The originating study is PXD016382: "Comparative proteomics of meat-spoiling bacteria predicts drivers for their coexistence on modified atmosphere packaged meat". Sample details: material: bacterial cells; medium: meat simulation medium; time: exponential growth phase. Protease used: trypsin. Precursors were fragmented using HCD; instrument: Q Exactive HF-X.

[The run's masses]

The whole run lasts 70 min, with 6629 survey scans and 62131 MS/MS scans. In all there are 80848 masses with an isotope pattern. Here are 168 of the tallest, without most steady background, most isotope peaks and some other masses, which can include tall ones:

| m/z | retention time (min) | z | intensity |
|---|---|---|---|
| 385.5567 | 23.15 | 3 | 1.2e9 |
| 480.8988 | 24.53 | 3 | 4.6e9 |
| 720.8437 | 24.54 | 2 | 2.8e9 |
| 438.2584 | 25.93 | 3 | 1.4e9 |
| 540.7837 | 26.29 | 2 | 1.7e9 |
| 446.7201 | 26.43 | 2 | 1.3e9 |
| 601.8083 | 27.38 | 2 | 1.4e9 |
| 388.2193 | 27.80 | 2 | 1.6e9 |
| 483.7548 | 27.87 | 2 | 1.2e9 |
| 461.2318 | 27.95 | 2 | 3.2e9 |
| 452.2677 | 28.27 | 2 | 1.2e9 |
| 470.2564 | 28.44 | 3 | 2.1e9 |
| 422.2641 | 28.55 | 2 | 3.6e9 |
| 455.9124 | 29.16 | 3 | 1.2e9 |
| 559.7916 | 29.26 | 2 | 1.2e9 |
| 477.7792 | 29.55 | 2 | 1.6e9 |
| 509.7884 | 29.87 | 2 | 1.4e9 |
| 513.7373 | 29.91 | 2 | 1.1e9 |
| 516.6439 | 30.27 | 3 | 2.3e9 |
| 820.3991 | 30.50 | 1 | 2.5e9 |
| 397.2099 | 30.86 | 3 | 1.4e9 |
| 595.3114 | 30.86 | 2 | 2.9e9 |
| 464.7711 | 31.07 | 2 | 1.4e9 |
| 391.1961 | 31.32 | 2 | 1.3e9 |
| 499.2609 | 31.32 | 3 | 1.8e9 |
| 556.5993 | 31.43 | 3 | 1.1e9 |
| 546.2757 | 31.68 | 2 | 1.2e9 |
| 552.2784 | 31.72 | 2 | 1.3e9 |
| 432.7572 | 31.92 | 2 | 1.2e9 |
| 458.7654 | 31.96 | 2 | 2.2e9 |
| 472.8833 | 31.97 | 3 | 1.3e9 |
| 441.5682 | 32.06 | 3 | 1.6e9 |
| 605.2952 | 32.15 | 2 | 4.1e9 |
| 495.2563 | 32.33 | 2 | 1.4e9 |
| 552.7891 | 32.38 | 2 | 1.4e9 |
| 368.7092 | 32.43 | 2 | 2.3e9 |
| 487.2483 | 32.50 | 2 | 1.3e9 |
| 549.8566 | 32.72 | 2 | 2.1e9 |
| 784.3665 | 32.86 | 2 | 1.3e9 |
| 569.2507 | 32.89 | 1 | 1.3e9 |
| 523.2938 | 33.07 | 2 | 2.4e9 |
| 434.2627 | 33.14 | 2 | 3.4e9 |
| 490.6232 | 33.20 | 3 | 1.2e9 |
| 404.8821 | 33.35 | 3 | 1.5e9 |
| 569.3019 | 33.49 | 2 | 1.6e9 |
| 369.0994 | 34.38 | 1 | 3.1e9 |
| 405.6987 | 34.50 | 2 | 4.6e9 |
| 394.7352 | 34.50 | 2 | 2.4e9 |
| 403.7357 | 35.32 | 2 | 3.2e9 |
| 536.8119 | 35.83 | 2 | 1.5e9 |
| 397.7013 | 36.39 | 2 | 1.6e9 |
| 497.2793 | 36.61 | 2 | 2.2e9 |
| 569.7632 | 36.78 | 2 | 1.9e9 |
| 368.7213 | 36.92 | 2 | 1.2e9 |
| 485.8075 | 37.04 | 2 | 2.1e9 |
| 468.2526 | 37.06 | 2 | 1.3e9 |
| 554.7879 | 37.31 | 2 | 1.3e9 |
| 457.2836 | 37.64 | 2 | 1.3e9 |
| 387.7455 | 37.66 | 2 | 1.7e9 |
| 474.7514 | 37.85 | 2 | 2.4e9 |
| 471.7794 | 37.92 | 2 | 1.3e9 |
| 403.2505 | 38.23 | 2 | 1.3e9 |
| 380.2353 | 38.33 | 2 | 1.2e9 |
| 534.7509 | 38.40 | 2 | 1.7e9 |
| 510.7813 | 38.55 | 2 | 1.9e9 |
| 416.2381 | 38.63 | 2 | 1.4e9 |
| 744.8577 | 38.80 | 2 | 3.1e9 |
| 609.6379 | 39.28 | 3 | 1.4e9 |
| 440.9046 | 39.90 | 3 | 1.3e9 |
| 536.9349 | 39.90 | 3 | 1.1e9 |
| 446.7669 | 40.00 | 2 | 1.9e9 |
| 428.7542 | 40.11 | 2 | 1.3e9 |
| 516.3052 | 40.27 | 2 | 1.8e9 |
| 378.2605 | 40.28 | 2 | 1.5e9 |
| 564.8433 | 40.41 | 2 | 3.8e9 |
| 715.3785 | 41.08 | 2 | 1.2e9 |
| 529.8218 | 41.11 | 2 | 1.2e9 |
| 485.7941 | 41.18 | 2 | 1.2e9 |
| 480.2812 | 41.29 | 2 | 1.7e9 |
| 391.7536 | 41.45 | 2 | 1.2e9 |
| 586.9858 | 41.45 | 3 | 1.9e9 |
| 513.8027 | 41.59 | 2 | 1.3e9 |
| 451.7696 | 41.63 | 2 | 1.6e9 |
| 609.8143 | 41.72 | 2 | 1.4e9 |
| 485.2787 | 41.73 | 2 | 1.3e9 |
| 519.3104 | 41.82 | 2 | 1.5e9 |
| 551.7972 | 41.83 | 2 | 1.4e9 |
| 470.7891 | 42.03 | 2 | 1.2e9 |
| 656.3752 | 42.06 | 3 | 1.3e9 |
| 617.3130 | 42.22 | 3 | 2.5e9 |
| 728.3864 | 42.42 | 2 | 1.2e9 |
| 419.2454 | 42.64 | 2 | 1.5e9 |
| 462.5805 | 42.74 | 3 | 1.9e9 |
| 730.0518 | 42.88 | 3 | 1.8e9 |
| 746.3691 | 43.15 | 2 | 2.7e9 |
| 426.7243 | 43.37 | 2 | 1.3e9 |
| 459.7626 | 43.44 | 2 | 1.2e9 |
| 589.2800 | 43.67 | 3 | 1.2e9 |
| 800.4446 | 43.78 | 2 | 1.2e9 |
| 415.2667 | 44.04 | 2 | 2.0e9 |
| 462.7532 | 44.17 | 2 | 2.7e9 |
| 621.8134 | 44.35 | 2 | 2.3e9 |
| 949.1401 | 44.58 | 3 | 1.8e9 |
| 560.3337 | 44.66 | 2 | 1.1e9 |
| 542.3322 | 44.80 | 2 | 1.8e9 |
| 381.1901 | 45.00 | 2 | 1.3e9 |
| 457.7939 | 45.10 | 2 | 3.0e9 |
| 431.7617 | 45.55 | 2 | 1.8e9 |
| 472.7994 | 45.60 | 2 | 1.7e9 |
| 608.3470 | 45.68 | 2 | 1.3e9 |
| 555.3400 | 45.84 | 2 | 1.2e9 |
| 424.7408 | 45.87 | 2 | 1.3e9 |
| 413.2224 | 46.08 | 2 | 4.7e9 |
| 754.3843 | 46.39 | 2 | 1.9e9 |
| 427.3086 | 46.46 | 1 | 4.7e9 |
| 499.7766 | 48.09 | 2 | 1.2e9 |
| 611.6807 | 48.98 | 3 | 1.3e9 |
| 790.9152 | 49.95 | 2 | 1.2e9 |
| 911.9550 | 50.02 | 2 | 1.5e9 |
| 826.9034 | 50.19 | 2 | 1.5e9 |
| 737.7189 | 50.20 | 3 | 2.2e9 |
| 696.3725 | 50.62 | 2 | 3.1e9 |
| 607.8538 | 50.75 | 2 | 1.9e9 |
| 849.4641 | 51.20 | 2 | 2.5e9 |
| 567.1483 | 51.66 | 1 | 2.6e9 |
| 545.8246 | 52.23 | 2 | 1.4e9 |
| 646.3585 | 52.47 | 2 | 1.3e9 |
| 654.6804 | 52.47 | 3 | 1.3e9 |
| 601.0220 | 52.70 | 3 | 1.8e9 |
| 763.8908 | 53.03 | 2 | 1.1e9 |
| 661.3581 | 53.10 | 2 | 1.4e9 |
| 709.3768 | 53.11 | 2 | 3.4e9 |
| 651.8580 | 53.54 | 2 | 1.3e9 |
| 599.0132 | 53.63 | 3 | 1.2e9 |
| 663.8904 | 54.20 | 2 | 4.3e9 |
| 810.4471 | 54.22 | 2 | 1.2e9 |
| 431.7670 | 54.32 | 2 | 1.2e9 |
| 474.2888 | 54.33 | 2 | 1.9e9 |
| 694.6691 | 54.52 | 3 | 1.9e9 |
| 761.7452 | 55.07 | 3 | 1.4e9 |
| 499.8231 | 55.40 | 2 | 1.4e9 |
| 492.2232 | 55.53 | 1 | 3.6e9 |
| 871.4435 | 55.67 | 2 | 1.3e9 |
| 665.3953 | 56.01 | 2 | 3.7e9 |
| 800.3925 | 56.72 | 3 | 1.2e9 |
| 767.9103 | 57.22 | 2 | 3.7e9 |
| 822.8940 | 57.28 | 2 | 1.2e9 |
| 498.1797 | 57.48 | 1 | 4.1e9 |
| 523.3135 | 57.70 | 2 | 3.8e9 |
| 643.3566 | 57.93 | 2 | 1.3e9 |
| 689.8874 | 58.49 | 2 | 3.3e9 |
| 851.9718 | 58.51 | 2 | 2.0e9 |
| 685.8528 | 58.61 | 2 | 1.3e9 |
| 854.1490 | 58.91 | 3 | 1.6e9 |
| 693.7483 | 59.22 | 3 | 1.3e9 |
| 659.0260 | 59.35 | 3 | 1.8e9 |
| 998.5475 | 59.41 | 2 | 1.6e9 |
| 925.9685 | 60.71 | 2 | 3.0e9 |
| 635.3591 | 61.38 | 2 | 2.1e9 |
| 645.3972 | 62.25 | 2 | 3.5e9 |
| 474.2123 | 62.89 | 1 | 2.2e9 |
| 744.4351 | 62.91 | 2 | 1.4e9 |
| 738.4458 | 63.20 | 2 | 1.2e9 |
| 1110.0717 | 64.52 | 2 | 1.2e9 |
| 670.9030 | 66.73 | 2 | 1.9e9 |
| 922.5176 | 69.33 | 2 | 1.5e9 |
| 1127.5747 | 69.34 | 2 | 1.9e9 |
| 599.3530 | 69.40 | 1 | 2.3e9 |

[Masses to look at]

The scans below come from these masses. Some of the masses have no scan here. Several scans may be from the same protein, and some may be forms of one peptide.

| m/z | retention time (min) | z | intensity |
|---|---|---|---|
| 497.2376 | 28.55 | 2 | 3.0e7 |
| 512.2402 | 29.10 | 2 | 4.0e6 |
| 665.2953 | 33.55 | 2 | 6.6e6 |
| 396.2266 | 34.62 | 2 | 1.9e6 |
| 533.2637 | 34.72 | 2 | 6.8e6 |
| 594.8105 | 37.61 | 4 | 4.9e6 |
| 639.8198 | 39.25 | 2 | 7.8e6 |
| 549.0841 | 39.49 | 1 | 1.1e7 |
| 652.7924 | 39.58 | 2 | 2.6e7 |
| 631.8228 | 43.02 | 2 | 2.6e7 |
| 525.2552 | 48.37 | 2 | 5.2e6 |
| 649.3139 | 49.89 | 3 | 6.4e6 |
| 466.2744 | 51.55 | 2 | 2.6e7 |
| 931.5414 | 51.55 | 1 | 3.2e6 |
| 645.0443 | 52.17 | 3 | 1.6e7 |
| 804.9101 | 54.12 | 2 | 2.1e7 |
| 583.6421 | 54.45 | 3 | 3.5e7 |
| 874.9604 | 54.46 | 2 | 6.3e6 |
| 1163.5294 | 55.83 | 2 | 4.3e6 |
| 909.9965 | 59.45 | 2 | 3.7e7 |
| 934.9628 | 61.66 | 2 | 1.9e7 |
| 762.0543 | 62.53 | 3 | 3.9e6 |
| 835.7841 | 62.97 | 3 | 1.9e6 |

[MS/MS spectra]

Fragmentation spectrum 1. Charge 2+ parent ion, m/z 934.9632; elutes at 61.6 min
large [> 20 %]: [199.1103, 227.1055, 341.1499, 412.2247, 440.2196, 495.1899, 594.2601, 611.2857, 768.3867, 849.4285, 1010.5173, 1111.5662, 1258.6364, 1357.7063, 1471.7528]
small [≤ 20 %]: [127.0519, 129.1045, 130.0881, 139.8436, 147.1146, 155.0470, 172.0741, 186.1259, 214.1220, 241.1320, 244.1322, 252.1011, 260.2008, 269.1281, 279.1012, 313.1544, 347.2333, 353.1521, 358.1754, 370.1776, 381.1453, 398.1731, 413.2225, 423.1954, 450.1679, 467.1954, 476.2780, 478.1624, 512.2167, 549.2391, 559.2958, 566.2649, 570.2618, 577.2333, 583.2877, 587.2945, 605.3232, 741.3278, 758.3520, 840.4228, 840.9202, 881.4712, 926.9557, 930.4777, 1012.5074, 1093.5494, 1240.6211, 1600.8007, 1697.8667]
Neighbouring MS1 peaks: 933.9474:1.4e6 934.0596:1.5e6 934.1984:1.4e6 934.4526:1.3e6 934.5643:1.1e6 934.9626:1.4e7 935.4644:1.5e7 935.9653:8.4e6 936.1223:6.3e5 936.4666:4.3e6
Marked peaks:
1258.6364,y10
341.1499,int(NPE)
227.1055,int(PE)
1111.5662,y9
849.4285,y14^2+
440.2196,int(PENV)
495.1899,b5-NH3
594.2601,b6-NH3
768.3867,y6
1471.7528,y12
611.2857,b6
199.1103,int(PE-CO)
1357.7063,y11
1010.5173,y8
840.9202,y14-NH3^2+
881.4712,y7
605.3232,y5
381.1453,b4-NH3
476.2780,y4
347.2333,y3
172.0741,b2
147.1146,y1
587.2945,int(PENVF)
840.4228,y14-H2O^2+
269.1281,b3
512.2167,b5
252.1011,b3-NH3
398.1731,b4
1240.6211,y10-H2O
1600.8007,y13
155.0470,b2-NH3
241.1320,a3
186.1259,int(NV-CO)
741.3278,b7-NH3
260.2008,y2
214.1220,int(NV)
129.1045,y1-H2O
583.2877,a6
130.0881,y1-NH3
758.3520,b7
370.1776,a4
1093.5494,y9-H2O
Assignment: GNPENVFTEIYEESLK - 0.99
Protein: HD domain-containing protein (RAK27_08835, A0AAW9K2Q4)

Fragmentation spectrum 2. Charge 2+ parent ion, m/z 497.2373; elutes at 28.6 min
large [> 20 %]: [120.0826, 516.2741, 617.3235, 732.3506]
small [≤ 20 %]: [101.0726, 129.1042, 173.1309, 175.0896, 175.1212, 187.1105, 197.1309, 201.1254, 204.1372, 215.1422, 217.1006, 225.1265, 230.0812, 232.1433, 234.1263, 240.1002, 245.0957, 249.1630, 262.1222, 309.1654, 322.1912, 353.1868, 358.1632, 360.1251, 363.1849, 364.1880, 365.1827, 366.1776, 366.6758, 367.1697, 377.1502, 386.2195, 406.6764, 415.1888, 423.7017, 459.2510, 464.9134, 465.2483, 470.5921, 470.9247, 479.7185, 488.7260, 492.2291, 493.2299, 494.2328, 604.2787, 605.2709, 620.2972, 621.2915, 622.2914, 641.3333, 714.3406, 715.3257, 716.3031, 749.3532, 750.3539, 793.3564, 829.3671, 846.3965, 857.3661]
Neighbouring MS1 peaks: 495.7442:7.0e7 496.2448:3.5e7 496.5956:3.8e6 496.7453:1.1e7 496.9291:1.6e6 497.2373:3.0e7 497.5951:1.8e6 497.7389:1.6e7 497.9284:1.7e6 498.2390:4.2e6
Marked peaks:
120.0826,imm(F)
732.3506,y6
617.3235,y5
516.2741,y4
846.3965,y7
262.1222,b2
366.6758,y6^2+
423.7017,y7^2+
322.1912,y2
175.1212,y1
488.7260,p-NH3^2+
245.0957,b2-NH3
829.3671,y7-NH3
415.1888,y7-NH3^2+
459.2510,y3
309.1654,y5^2+
377.1502,b3
230.0812,int(ND)
715.3257,y6-NH3
234.1263,a2
714.3406,y6-H2O
358.1632,y6-NH3^2+
360.1251,b3-NH3
Assignment: FNDTGHFR - 0.99
Protein: Histidine phosphatase family protein (RAK27_00685, A0AAW9JUK8)

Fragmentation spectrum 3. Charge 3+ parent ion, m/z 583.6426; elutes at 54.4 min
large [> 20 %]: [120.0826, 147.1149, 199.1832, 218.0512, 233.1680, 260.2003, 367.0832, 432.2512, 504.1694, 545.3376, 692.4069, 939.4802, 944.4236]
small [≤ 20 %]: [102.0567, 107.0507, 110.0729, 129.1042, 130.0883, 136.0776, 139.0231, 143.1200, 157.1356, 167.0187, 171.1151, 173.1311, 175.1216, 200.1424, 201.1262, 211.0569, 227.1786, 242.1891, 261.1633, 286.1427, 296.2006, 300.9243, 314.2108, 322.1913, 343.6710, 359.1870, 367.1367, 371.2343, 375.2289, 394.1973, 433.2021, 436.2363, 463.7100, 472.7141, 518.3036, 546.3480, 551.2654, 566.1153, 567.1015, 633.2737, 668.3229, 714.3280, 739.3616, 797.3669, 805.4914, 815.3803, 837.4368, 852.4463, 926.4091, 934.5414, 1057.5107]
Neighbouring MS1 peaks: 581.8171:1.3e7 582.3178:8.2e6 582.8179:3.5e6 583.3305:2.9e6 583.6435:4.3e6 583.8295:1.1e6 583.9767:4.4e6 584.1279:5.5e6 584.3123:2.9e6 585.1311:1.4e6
Marked peaks:
120.0826,imm(F)
692.4069,y6
545.3376,y5
432.2512,y4
260.2003,y2
944.4236,b8
233.1680,int(LF-CO)
147.1149,y1
805.4914,y7
797.3669,b7-H2O
714.3280,b6
1057.5107,b9
286.1427,int(IGD)
129.1042,y1-H2O
102.0567,imm(E)
926.4091,b8-H2O
261.1633,int(LF)
551.2654,b5
157.1356,a2
815.3803,b7
136.0776,imm(Y)
130.0883,y1-NH3
143.1200,int(IG-CO)
463.7100,b8-H2O^2+
375.2289,y3
472.7141,b8^2+
110.0729,imm(H)
436.2363,b4
934.5414,y8
171.1151,int(IG)
242.1891,y2-H2O
Assignment: ALNHDYTELFIGDIK - 0.99
Protein: HD domain-containing protein (RAK27_08835, A0AAW9K2Q4)

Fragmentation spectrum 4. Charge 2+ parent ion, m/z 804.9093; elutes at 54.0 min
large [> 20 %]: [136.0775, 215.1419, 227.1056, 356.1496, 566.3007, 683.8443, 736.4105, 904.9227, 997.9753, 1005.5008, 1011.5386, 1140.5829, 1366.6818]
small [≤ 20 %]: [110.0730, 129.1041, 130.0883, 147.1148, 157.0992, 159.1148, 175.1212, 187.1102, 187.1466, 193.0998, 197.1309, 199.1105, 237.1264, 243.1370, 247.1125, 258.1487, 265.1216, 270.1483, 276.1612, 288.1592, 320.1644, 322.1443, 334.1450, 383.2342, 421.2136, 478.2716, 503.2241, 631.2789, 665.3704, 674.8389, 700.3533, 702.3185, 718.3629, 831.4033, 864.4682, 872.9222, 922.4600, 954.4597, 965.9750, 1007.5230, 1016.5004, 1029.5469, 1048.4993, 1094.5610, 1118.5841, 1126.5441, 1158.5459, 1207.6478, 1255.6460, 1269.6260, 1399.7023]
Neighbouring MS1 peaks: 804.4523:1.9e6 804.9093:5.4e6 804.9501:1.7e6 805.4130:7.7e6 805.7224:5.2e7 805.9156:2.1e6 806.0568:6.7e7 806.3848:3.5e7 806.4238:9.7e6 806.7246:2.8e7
Marked peaks:
136.0775,imm(Y)
683.8443,y11^2+
215.1419,a2
227.1056,int(PE)
356.1496,int(PEE)
1140.5829,y9
566.3007,y4
736.4105,y6
1366.6818,y11
1011.5386,y8
864.4682,y7
199.1105,int(PE-CO)
175.1212,y1
665.3704,y5
1269.6260,y10
243.1370,b2
631.2789,int(PEEFQ)
503.2241,int(PEEF)
674.8389,y11-H2O^2+
702.3185,int(PEEFQA)
Assignment: EIPEEFQAVYLDR - 0.99
Protein: HD domain-containing protein (RAK27_08835, A0AAW9K2Q4)

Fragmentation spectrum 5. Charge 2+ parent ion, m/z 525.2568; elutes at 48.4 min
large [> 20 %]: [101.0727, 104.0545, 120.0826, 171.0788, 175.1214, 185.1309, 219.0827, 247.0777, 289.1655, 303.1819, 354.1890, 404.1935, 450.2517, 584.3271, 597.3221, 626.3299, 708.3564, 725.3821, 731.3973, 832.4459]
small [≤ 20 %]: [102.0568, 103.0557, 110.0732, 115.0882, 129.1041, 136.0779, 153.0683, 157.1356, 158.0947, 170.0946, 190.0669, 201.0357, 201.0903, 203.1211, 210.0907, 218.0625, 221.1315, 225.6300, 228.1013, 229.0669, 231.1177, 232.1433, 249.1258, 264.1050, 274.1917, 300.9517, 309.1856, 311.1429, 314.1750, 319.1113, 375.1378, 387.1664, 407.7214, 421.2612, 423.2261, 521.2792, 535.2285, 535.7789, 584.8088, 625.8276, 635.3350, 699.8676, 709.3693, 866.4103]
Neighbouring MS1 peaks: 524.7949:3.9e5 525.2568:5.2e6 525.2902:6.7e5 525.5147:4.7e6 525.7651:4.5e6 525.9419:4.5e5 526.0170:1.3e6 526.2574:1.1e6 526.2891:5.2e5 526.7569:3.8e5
Marked peaks:
120.0826,imm(F)
832.4459,y6
584.3271,y4
731.3973,y5
175.1214,y1
218.0625,b2
421.2612,y3
407.7214,y6-H2O^2+
158.0947,y1-NH3
190.0669,a2
136.0779,imm(Y)
274.1917,y2
319.1113,b3
Assignment: GC[Carbamidomethyl]TFYFVR - 0.99
Protein: Histidine phosphatase family protein (RAK27_00685, A0AAW9JUK8)

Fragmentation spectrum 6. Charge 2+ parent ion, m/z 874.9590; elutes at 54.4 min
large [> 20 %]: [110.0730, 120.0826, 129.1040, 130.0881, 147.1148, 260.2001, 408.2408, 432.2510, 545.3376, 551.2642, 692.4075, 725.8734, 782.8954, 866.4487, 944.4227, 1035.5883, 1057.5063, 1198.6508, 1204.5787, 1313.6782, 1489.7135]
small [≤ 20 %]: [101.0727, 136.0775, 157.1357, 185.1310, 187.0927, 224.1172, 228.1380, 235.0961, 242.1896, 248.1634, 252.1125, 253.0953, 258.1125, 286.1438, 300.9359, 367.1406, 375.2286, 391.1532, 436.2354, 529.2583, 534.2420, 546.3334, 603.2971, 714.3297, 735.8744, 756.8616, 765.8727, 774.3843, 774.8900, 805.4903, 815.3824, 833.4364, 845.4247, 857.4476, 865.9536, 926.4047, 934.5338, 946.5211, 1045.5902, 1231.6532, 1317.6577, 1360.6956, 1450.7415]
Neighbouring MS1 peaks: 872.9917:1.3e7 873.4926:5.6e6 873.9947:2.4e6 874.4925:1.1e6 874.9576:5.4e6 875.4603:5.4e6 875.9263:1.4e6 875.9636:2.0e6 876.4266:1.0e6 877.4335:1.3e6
The same neutral mass as scan 3, in a different charge state and at about the same time. Recurring here: that scan's y1, y2, y3, y4, y5, y6, y7 and y8.
Marked peaks:
260.2001,y2
432.2510,y4
147.1148,y1
551.2642,b5
129.1040,y1-H2O
725.8734,y12^2+
1313.6782,y11
110.0730,imm(H)
866.4487,p-NH3^2+
1057.5063,b9
1204.5787,b10
408.2408,a4
782.8954,y13^2+
120.0826,imm(F)
545.3376,y5
1198.6508,y10
130.0881,y1-NH3
944.4227,b8
692.4075,y6
1035.5883,y9
1489.7135,b13
157.1357,a2
185.1310,b2
436.2354,b4
714.3297,b6
252.1125,int(NH)
253.0953,int(HD)
286.1438,int(IGD)
367.1406,int(NHD)
1317.6577,b11
805.4903,y7
375.2286,y3
865.9536,p-H2O^2+
934.5338,y8
224.1172,int(NH-CO)
136.0775,imm(Y)
1450.7415,y12
242.1896,y2-H2O
815.3824,b7
774.8900,y13-NH3^2+ isotope
926.4047,b8-H2O
774.3843,y13-NH3^2+
534.2420,b5-NH3
228.1380,int(LN)
529.2583,b9^2+
Assignment: ALNHDYTELFIGDIK - 0.99
Protein: HD domain-containing protein (RAK27_08835, A0AAW9K2Q4)
Likely also present: MMQEGEVLDIDEITK [z=2] - y2 248.1634, b3 391.1532, y7 833.4364, y8 946.5211, y9 1045.5902, y11 1231.6532, y12 1360.6956

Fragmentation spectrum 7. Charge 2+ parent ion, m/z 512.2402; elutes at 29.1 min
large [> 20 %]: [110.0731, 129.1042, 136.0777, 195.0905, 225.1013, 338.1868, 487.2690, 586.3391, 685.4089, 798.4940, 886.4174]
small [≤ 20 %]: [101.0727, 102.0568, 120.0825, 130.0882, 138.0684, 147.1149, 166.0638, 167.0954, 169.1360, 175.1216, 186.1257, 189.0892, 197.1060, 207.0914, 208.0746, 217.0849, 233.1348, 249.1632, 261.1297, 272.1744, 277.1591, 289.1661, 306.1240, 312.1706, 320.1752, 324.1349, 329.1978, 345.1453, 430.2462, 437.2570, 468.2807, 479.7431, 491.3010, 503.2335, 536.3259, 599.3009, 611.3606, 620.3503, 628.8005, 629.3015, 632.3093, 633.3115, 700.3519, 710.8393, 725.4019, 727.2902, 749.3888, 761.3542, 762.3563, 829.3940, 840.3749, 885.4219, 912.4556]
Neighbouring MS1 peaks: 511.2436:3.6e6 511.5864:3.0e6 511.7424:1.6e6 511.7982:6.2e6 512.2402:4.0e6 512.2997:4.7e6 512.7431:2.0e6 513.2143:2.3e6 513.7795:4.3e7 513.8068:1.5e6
Marked peaks:
110.0731,imm(H)
886.4174,y7
136.0777,imm(Y)
195.0905,b2
175.1216,y1
829.3940,y6
700.3519,y5
503.2335,p-H2O^2+
167.0954,a2
306.1240,b3-H2O
102.0568,imm(E)
599.3009,y4
324.1349,b3
120.0825,imm(F)
289.1661,y2
Assignment: HGETYFNR - 0.90
Protein: Histidine phosphatase family protein (RAK27_00685, A0AAW9JUK8)
Likely also present: SHIVVGTPGR [z=2] - b2 225.1013, y3 329.1978, b3 338.1868, y4 430.2462, b4 437.2570, y5 487.2690, b5 536.3259, y6 586.3391, y7 685.4089, y8 798.4940

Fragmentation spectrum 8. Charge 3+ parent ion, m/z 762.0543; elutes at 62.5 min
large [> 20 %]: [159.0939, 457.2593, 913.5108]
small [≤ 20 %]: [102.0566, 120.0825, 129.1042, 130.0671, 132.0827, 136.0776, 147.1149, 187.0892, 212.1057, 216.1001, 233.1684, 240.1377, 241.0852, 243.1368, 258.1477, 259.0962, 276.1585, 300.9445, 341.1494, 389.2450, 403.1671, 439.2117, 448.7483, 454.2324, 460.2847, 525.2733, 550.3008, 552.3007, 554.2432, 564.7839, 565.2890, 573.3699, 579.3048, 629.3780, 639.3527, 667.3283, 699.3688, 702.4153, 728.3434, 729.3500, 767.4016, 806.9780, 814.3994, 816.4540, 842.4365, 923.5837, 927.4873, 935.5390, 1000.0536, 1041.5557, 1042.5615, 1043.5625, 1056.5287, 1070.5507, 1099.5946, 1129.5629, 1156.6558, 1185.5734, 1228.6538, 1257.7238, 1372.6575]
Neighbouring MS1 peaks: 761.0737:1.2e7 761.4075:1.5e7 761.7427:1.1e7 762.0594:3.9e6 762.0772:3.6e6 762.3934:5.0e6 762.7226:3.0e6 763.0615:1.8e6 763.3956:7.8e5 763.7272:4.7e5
Marked peaks:
159.0939,imm(W)
913.5108,y8
457.2593,y8^2+
1185.5734,b10
814.3994,b7
102.0566,imm(E)
927.4873,b8
667.3283,b6
1056.5287,b9
120.0825,imm(F)
341.1494,int(PNE)
147.1149,y1
1099.5946,y9
816.4540,y7
259.0962,int(EE)
460.2847,y4
258.1477,y2-H2O
525.2733,int(PNELA)
129.1042,y1-H2O
552.3007,int(PGHFI)
554.2432,b5
212.1057,int(PN)
389.2450,y3
243.1368,int(IE)
699.3688,int(PGHFIF)
550.3008,y9^2+
573.3699,y5
702.4153,y6
276.1585,y2
241.0852,int(EE-H2O)
439.2117,int(PGHF)
454.2324,int(PNEL)
448.7483,y8-NH3^2+
Assignment: DPGHFIFIEEWPNELALEK - 0.90
Protein: Quinol monooxygenase (RAK27_00880, A0AAW9JKY6)

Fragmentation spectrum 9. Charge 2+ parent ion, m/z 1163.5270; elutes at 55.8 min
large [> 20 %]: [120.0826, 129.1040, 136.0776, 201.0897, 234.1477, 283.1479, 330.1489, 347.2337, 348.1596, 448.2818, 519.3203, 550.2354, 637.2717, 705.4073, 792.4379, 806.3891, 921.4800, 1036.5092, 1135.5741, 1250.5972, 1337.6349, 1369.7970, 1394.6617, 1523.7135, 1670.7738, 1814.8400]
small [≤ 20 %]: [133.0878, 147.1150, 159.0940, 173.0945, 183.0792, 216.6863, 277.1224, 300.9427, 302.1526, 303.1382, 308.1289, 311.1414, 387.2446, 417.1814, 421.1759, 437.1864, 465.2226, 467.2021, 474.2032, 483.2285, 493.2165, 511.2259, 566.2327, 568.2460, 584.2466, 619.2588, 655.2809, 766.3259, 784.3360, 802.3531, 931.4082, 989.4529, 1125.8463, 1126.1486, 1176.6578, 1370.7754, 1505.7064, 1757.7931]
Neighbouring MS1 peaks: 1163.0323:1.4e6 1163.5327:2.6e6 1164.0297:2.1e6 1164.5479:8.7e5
Marked peaks:
348.1596,b3
120.0826,imm(F)
1394.6617,y13
234.1477,y2
201.0897,b2
136.0776,imm(Y)
448.2818,y4
519.3203,y5
1523.7135,y14
1036.5092,y9
792.4379,y7
347.2337,y3
1250.5972,y11
1814.8400,y17
1135.5741,y10
1337.6349,y12
330.1489,b3-H2O
921.4800,y8
705.4073,y6
1670.7738,y15
283.1479,int(FY-CO)
637.2717,b6-H2O
129.1040,y1-H2O
550.2354,b5-H2O
493.2165,b4-H2O
989.4529,y18^2+
421.1759,int(GSFE)
147.1150,y1
159.0940,imm(W)
311.1414,int(FY)
173.0945,a2
483.2285,a4
1505.7064,y14-H2O
568.2460,b5
511.2259,b4
784.3360,b7-H2O
308.1289,int(YGS)
277.1224,int(FE)
1757.7931,y16
474.2032,int(ESWA)
802.3531,b7
655.2809,b6
183.0792,b2-H2O
Assignment: EAFYGSFEGSDVDESWATISK picked at isotope +1 - 0.99
Protein: Histidine phosphatase family protein (RAK27_00685, A0AAW9JUK8)

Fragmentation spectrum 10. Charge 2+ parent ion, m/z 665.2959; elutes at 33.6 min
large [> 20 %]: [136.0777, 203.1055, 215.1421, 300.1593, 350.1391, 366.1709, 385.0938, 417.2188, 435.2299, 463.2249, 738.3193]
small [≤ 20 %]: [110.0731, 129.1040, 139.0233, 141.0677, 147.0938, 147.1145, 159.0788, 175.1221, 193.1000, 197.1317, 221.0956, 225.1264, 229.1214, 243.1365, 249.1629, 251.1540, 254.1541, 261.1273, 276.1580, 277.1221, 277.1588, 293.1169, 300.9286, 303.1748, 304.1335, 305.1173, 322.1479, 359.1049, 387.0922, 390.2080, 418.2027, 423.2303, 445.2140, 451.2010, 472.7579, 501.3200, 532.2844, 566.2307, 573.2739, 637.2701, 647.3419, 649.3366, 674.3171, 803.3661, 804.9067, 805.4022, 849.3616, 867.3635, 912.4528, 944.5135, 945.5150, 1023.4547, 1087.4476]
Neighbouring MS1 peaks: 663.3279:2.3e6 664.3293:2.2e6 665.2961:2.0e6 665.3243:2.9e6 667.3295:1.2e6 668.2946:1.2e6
Marked peaks:
435.2299,a4
350.1391,int(GYE)
136.0777,imm(Y)
463.2249,b4
215.1421,a2
738.3193,y6
300.1593,b3
867.3635,y7
1087.4476,y9
243.1365,b2
225.1264,b2-H2O
637.2701,y5
674.3171,y6-CH4SO
1023.4547,y9-CH4SO
803.3661,y7-CH4SO
445.2140,b4-H2O
566.2307,y4
175.1221,y1
573.2739,y5-CH4SO
451.2010,y3
Assignment: ELGYETADEM[Oxidation]R - 0.99
Protein: Histidine phosphatase family protein (RAK27_00685, A0AAW9JUK8)

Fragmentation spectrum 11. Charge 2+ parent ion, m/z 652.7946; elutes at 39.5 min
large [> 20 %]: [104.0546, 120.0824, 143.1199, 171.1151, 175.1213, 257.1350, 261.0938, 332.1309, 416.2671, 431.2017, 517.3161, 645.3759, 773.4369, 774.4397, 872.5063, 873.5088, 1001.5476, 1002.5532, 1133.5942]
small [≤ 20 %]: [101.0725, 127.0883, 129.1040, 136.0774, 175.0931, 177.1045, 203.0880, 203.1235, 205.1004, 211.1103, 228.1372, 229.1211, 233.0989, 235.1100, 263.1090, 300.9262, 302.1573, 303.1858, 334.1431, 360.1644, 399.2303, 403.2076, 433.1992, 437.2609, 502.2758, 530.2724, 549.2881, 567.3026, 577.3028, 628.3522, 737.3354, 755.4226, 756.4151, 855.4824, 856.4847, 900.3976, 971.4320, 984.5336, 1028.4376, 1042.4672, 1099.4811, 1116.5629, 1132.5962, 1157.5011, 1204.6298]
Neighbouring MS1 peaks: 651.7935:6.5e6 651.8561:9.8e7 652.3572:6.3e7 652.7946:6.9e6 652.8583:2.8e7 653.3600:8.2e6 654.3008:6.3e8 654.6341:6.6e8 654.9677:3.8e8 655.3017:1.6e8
Marked peaks:
175.1213,y1
120.0824,imm(F)
900.3976,y7
360.1644,y6-H2O^2+
263.1090,b2
737.3354,y6
334.1431,b3
136.0774,imm(Y)
1042.4672,y9
971.4320,y8
577.3028,y5
235.1100,a2
1157.5011,y10
Assignment: FDAAYC[Carbamidomethyl]SDLSR - 0.90
Protein: Histidine phosphatase family protein (RAK27_00685, A0AAW9JUK8)
Likely also present: VAMEVQQTLQR [z=2] - b2 171.1151, b3 302.1573, y3 416.2671, b4 431.2017, y4 517.3161, b5 530.2724, y5 645.3759, y6 773.4369, y7 872.5063, y8 1001.5476, y9 1132.5962

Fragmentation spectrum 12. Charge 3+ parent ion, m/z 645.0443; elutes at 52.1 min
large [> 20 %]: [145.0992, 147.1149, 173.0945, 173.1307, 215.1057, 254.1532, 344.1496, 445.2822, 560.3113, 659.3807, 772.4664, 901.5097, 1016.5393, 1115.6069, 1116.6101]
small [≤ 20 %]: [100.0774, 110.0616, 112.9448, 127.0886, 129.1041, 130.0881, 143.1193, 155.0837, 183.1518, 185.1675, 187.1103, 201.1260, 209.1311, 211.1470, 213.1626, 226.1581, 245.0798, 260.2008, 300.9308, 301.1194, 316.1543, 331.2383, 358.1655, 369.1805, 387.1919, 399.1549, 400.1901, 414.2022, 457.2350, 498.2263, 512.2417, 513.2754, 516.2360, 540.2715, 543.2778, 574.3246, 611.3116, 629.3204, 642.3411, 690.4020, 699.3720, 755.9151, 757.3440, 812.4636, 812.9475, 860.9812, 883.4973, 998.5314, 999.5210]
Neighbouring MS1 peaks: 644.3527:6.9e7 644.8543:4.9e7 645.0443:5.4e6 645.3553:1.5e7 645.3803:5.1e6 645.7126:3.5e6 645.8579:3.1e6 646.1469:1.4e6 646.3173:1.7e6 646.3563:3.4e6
Marked peaks:
901.5097,y16-H2O^2+
574.3246,y15^3+
690.4020,y6
755.9151,y13^2+
185.1675,a2
860.9812,y15^2+
699.3720,y12^2+
883.4973,b8-NH3
213.1626,b2
812.4636,y14^2+
642.3411,y11^2+
Assignment: LVPLINSYQSKPGTFLR - 0.90
Protein: Quinol monooxygenase (RAK27_00880, A0AAW9JKY6)
Likely also present: ATVDELVDNAIK [z=2] - y1 147.1149, b2 173.0945, y2 260.2008, y3 331.2383, b4 387.1919, y4 445.2822, b5 516.2360, y5 560.3113, b6 629.3204, y6 659.3807, y7 772.4664, y9 1016.5393, y10 1115.6069

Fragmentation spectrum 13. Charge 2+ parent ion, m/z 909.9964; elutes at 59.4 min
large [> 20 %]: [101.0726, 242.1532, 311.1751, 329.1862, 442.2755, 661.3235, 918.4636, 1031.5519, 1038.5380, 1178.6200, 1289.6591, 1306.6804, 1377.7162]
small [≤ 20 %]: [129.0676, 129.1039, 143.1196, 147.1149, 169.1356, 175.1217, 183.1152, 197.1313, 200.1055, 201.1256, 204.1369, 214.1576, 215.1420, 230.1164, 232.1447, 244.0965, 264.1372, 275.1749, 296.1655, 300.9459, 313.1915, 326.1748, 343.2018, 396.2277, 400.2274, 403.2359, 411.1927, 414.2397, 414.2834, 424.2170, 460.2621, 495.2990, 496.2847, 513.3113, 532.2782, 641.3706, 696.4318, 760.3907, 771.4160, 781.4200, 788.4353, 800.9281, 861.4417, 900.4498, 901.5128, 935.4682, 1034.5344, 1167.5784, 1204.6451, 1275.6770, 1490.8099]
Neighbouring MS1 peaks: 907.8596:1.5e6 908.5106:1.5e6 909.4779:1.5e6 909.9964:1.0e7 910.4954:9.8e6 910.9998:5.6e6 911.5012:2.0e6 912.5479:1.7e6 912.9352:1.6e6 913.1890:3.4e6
Marked peaks:
918.4636,y9
311.1751,b3-H2O
329.1862,b3
1031.5519,y10
1377.7162,y13
1178.6200,y11
101.0726,imm(Q)
1306.6804,y12
442.2755,b4
661.3235,y6
242.1532,int(QI)
1289.6591,y12-NH3
513.3113,b5
788.4353,b7
230.1164,int(TQ)
214.1576,int(QI-CO)
204.1369,y2
275.1749,y3
183.1152,b2-H2O
861.4417,y8
532.2782,y5
403.2359,y4
760.3907,y7
129.1039,y1-H2O
313.1915,int(QIA)
343.2018,int(TQI)
1490.8099,y14
641.3706,b6
200.1055,int(AQ)
414.2397,int(TQIA)
201.1256,b2
147.1149,y1
495.2990,b5-H2O
800.9281,y15-H2O^2+
900.4498,y9-H2O
460.2621,int(IAQF)
496.2847,b5-NH3
771.4160,b7-NH3
129.0676,int(AG)
Assignment: VTQIAQFLGTVEEQAGK - 0.99
Protein: HD domain-containing protein (RAK27_08835, A0AAW9K2Q4)

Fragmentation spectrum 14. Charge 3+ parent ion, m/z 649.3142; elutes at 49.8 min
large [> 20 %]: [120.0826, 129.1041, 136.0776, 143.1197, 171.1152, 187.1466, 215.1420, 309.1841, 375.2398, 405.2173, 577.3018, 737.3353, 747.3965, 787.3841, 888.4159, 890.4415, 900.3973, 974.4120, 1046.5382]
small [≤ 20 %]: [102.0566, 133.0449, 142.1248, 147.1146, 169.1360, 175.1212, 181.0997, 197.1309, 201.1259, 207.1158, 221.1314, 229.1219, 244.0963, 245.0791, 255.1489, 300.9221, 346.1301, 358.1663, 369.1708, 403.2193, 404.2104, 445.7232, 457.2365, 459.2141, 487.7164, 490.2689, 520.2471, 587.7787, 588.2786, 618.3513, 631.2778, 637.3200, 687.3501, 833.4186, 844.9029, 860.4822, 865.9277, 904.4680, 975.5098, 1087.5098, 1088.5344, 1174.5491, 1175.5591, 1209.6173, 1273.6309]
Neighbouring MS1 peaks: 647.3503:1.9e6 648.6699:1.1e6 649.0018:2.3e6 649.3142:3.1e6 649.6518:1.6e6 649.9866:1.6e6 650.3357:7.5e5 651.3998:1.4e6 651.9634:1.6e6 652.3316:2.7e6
Relative to scan 11, the neutral mass is about 641.35 Da heavier. Shared peaks include scan 11's y1, y5, y6 and y7. Moved by the same mass: that scan's b2 to 904.4680 (b8 here), b3 to 975.5098 (b9 here).
Marked peaks:
136.0776,imm(Y)
143.1197,a2
737.3353,y6
888.4159,y15^2+
577.3018,y5
787.3841,y13^2+
1046.5382,b10
900.3973,y7
171.1152,b2
375.2398,y3
120.0826,imm(F)
175.1212,y1
201.1259,int(LS)
975.5098,b9
133.0449,imm(C(cam))
490.2689,y4
369.1708,y6^2+
229.1219,int(DI)
904.4680,b8
844.9029,y14^2+
Assignment: GLSDIRFDAAYC[Carbamidomethyl]SDLSR - 0.99
Protein: Histidine phosphatase family protein (RAK27_00685, A0AAW9JUK8)

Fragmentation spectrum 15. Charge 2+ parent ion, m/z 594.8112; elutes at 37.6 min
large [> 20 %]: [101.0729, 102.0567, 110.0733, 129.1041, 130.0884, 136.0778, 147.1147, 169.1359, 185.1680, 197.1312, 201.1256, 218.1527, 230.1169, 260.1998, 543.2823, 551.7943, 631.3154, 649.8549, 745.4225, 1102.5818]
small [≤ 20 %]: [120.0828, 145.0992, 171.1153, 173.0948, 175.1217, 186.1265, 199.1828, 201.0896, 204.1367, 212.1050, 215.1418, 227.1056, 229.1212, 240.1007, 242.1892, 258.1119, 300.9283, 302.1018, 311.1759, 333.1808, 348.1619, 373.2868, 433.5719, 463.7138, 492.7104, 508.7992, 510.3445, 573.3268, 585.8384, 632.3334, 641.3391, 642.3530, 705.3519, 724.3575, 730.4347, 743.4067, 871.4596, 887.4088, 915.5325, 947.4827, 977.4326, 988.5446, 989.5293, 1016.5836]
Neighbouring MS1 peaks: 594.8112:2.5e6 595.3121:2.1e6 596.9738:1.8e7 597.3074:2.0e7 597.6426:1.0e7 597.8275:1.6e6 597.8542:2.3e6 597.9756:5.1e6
Marked peaks: none
Assignment: no peptide assigned

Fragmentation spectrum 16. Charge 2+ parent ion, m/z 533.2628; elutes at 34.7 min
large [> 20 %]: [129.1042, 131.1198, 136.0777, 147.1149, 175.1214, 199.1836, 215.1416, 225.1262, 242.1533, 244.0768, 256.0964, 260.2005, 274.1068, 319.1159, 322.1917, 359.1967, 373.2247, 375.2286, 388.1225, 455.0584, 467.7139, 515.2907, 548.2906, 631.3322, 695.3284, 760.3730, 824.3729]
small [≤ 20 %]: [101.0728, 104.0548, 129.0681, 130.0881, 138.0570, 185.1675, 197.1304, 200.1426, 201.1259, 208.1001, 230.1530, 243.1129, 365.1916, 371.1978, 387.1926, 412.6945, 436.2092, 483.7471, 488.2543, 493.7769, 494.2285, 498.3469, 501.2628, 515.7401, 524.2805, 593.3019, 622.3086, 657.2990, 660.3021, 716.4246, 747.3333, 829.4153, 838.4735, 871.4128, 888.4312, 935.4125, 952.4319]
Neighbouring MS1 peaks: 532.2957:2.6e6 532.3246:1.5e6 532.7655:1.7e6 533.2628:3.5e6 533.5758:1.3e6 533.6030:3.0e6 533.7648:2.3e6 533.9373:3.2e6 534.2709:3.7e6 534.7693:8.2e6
Marked peaks:
548.2906,y4
824.3729,y6
760.3730,y6-CH4SO
242.1533,b2
467.7139,y7-H2O^2+
175.1214,y1
322.1917,y2
225.1262,b2-NH3
695.3284,y5
631.3322,y5-CH4SO
371.1978,b3
952.4319,y7
935.4125,y7-NH3
888.4312,y7-CH4SO
101.0728,imm(Q)
501.2628,p-CH4SO^2+
104.0548,imm(M)
412.6945,y6^2+
Assignment: IQEM[Oxidation]PEFR - 0.99
Protein: Histidine phosphatase family protein (RAK27_00685, A0AAW9JUK8)

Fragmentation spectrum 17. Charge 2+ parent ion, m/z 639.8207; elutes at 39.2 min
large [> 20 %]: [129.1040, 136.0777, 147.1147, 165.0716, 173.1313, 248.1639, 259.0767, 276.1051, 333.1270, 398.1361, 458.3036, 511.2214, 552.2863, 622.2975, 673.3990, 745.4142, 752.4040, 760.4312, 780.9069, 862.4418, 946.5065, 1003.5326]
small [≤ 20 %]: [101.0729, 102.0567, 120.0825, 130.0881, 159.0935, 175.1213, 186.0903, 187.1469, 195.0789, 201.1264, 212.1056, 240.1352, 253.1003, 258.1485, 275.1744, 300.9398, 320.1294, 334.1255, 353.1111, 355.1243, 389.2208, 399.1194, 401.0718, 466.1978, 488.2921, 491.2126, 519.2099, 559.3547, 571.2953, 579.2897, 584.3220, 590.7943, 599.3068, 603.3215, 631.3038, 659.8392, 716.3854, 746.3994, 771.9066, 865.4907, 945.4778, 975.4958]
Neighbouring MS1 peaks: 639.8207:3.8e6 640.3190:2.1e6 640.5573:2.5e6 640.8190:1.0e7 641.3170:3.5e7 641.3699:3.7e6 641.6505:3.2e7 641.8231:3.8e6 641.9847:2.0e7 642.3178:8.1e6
Marked peaks:
1003.5326,y9
458.3036,y4
760.4312,y7
276.1051,b2
248.1639,y2
129.1040,y1-H2O
333.1270,b3
946.5065,y8
147.1147,y1
673.3990,y6
259.0767,b2-NH3
212.1056,b2-CH4SO
559.3547,y5
159.0935,imm(W)
491.2126,a4
101.0729,imm(Q)
631.3038,p-NH3^2+
130.0881,y1-NH3
519.2099,b4
Assignment: M[Oxidation]QGWSNTPLTK - 0.99
Protein: Histidine phosphatase family protein (RAK27_00685, A0AAW9JUK8)

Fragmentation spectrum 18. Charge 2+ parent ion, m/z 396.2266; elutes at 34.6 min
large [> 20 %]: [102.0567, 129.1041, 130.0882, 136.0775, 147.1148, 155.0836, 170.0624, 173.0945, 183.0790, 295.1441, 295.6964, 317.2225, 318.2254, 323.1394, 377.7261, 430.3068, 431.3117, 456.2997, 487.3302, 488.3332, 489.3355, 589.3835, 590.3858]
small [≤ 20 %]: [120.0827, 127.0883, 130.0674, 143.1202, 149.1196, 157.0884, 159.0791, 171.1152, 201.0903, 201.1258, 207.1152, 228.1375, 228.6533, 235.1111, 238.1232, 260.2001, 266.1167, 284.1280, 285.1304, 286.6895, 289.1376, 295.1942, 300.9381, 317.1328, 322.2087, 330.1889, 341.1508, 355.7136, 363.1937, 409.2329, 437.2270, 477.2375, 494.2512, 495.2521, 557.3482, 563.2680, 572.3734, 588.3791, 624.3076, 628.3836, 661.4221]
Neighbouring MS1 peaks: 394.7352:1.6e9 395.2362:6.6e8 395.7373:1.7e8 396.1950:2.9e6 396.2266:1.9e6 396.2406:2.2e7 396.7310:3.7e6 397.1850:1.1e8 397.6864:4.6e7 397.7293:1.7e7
Marked peaks:
136.0775,imm(Y)
456.2997,y4
207.1152,a2
235.1111,b2
557.3482,y5
628.3836,y6
228.6533,y4^2+
Assignment: YATPALR - 0.85
Protein: HD domain-containing protein (RAK27_08835, A0AAW9K2Q4)

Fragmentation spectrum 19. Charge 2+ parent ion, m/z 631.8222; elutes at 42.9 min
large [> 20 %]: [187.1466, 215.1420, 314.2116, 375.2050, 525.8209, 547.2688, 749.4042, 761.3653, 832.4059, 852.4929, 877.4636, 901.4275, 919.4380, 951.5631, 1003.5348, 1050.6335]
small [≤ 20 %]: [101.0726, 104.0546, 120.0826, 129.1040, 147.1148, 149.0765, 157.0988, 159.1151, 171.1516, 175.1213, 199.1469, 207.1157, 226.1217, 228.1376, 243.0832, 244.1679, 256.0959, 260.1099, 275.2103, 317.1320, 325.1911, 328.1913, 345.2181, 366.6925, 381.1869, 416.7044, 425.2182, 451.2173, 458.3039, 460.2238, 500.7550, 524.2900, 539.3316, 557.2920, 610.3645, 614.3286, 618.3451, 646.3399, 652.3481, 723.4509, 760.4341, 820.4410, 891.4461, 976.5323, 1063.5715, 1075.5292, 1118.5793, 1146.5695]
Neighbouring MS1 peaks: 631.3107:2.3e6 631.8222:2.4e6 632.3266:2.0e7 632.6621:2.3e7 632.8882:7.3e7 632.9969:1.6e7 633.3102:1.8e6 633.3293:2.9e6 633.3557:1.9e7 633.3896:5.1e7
Against scan 17, the neutral mass is about 16.00 Da lighter. Recurring here: scan 17's y1, y4, y7 and y9. Shifted by that mass: scan 17's b2 to 260.1099, b3 to 317.1320.
Marked peaks:
1003.5348,y9
104.0546,imm(M)
129.1040,y1-H2O
458.3039,y4
260.1099,b2
147.1148,y1
760.4341,y7
101.0726,imm(Q)
243.0832,b2-NH3
317.1320,b3
557.2920,y10-H2O^2+
Assignment: MQGWSNTPLTK - 0.90
Protein: Histidine phosphatase family protein (RAK27_00685, A0AAW9JUK8)
Likely also present: REFNVDASVGAPQVSYR [z=3] - y1 175.1213, y3 425.2182, y4 524.2900, b4 547.2688, b5 646.3399, y5 652.3481, y6 749.4042, b6 761.3653, y7 820.4410, b7 832.4059, y8 877.4636, b8 919.4380, y9 976.5323, y10 1063.5715, b10 1075.5292, b11 1146.5695

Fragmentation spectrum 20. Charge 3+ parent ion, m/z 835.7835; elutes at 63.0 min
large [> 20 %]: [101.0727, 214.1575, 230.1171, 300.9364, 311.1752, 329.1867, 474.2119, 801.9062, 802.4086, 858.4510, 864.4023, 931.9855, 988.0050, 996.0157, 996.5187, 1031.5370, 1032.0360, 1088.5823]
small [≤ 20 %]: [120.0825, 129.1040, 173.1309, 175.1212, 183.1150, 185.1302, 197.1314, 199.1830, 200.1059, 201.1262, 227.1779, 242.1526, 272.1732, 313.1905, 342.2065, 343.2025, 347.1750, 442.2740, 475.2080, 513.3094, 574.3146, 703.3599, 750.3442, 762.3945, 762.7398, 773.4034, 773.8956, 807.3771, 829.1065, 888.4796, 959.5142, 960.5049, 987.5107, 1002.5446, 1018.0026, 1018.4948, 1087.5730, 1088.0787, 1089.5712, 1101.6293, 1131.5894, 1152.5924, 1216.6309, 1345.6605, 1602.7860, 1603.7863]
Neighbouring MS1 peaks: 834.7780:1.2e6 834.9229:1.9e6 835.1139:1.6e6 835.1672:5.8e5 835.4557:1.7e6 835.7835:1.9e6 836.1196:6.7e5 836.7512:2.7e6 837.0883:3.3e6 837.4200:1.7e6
Marked peaks:
1032.0360,y18^2+ isotope
311.1752,b3-H2O
1031.5370,y18^2+
1088.5823,y19^2+ isotope
802.4086,y14^2+ isotope
801.9062,y14^2+
329.1867,b3
101.0727,imm(Q)
858.4510,y15^2+
931.9855,y16^2+
996.5187,y17^2+ isotope
214.1575,int(QI-CO)
988.0050,y17-NH3^2+ isotope
230.1171,int(TQ)
996.0157,y17^2+
173.1309,a2
1088.0787,y19^2+
442.2740,b4
183.1150,b2-H2O
829.1065,p-H2O^3+
242.1526,int(QI)
201.1262,b2
987.5107,y17-NH3^2+
703.3599,y5
343.2025,int(TQI)
888.4796,y7
200.1059,int(AQ)
1087.5730,y9
1345.6605,y11
175.1212,y1
959.5142,y8
313.1905,int(QIA)
1216.6309,y10
513.3094,b5
773.4034,y13^2+
574.3146,y4
347.1750,int(AQF)
120.0825,imm(F)
185.1302,int(IA)
Assignment: VTQIAQFLGTVEEQAGKEVNWR picked at isotope +2 - 0.99
Protein: HD domain-containing protein (RAK27_08835, A0AAW9K2Q4)

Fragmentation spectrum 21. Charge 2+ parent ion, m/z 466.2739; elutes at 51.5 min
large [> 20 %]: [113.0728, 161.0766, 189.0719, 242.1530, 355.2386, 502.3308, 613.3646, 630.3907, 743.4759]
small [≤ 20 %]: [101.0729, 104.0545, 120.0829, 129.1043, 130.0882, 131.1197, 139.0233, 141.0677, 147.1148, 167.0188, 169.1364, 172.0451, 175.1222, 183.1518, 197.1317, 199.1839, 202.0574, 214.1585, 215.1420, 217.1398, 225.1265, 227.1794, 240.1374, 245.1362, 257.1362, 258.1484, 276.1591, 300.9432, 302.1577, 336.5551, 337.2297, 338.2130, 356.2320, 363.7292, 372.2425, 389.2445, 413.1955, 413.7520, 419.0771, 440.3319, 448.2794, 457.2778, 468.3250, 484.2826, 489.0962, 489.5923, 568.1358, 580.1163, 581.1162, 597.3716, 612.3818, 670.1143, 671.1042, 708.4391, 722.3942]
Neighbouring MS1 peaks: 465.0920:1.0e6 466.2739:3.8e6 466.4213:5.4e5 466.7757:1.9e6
Marked peaks:
743.4759,y6
161.0766,a2
189.0719,b2
502.3308,y4
630.3907,y5
242.1530,int(LQ)
355.2386,int(LQL)
613.3646,y5-NH3
389.2445,y3
276.1591,y2
147.1148,y1
258.1484,y2-H2O
129.1043,y1-H2O
612.3818,y5-H2O
130.0882,y1-NH3
302.1577,b3
217.1398,int(ML-CO)
372.2425,y6^2+
484.2826,int(QLIE)
104.0545,imm(M)
468.3250,int(LQLI)
363.7292,y6-NH3^2+
199.1839,int(LI-CO)
227.1794,int(LI)
214.1585,int(LQ-CO)
101.0729,imm(Q)
245.1362,int(ML)
413.1955,b4-NH3
Assignment: GMLQLIEK - 0.99
Protein: Histidine phosphatase family protein (RAK27_00685, A0AAW9JUK8)

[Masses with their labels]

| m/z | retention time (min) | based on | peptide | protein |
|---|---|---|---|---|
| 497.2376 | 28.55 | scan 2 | FNDTGHFR | Histidine phosphatase family protein (A0AAW9JUK8) |
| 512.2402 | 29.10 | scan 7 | HGETYFNR | Histidine phosphatase family protein (A0AAW9JUK8) |
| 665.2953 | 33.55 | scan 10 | ELGYETADEM[Oxidation]R | Histidine phosphatase family protein (A0AAW9JUK8) |
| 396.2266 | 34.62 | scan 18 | YATPALR | HD domain-containing protein (A0AAW9K2Q4) |
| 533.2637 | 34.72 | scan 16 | IQEM[Oxidation]PEFR | Histidine phosphatase family protein (A0AAW9JUK8) |
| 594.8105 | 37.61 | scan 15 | unassigned | - |
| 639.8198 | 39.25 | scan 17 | M[Oxidation]QGWSNTPLTK | Histidine phosphatase family protein (A0AAW9JUK8) |
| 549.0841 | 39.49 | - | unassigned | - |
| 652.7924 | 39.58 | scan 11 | FDAAYC[Carbamidomethyl]SDLSR | Histidine phosphatase family protein (A0AAW9JUK8) |
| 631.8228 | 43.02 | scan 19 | MQGWSNTPLTK | Histidine phosphatase family protein (A0AAW9JUK8) |
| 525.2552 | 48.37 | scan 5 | GC[Carbamidomethyl]TFYFVR | Histidine phosphatase family protein (A0AAW9JUK8) |
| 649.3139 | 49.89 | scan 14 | GLSDIRFDAAYC[Carbamidomethyl]SDLSR | Histidine phosphatase family protein (A0AAW9JUK8) |
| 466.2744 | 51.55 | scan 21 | GMLQLIEK | Histidine phosphatase family protein (A0AAW9JUK8) |
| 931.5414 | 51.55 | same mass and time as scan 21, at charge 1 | GMLQLIEK | Histidine phosphatase family protein (A0AAW9JUK8) |
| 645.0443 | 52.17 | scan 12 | LVPLINSYQSKPGTFLR | Quinol monooxygenase (A0AAW9JKY6) |
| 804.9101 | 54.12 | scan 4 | EIPEEFQAVYLDR | HD domain-containing protein (A0AAW9K2Q4) |
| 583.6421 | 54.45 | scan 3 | ALNHDYTELFIGDIK | HD domain-containing protein (A0AAW9K2Q4) |
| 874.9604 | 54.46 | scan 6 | ALNHDYTELFIGDIK | HD domain-containing protein (A0AAW9K2Q4) |
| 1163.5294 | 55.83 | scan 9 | EAFYGSFEGSDVDESWATISK picked at isotope +1 | Histidine phosphatase family protein (A0AAW9JUK8) |
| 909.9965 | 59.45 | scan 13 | VTQIAQFLGTVEEQAGK | HD domain-containing protein (A0AAW9K2Q4) |
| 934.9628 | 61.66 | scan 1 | GNPENVFTEIYEESLK | HD domain-containing protein (A0AAW9K2Q4) |
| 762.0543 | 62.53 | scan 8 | DPGHFIFIEEWPNELALEK | Quinol monooxygenase (A0AAW9JKY6) |
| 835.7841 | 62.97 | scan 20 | VTQIAQFLGTVEEQAGKEVNWR picked at isotope +2 | HD domain-containing protein (A0AAW9K2Q4) |

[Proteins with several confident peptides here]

- Scans 1, 3, 4, 6, 13, 18 and 20: 6 peptides of HD domain-containing protein (RAK27_08835, A0AAW9K2Q4). These scans cover residues 37-58, 64-78, 83-89, 107-119 and 152-167 of its 213 residues.
- Scans 2, 5, 7, 9, 10, 11, 14, 16, 17, 19 and 21: 10 peptides of Histidine phosphatase family protein (RAK27_00685, A0AAW9JUK8). These scans cover residues 4-19, 23-33, 45-61, 81-120, 154-161 and 215-222 of its 222 residues.
- Scans 8 and 12: 2 peptides of Quinol monooxygenase (RAK27_00880, A0AAW9JKY6). These scans cover residues 46-64 and 74-90 of its 96 residues.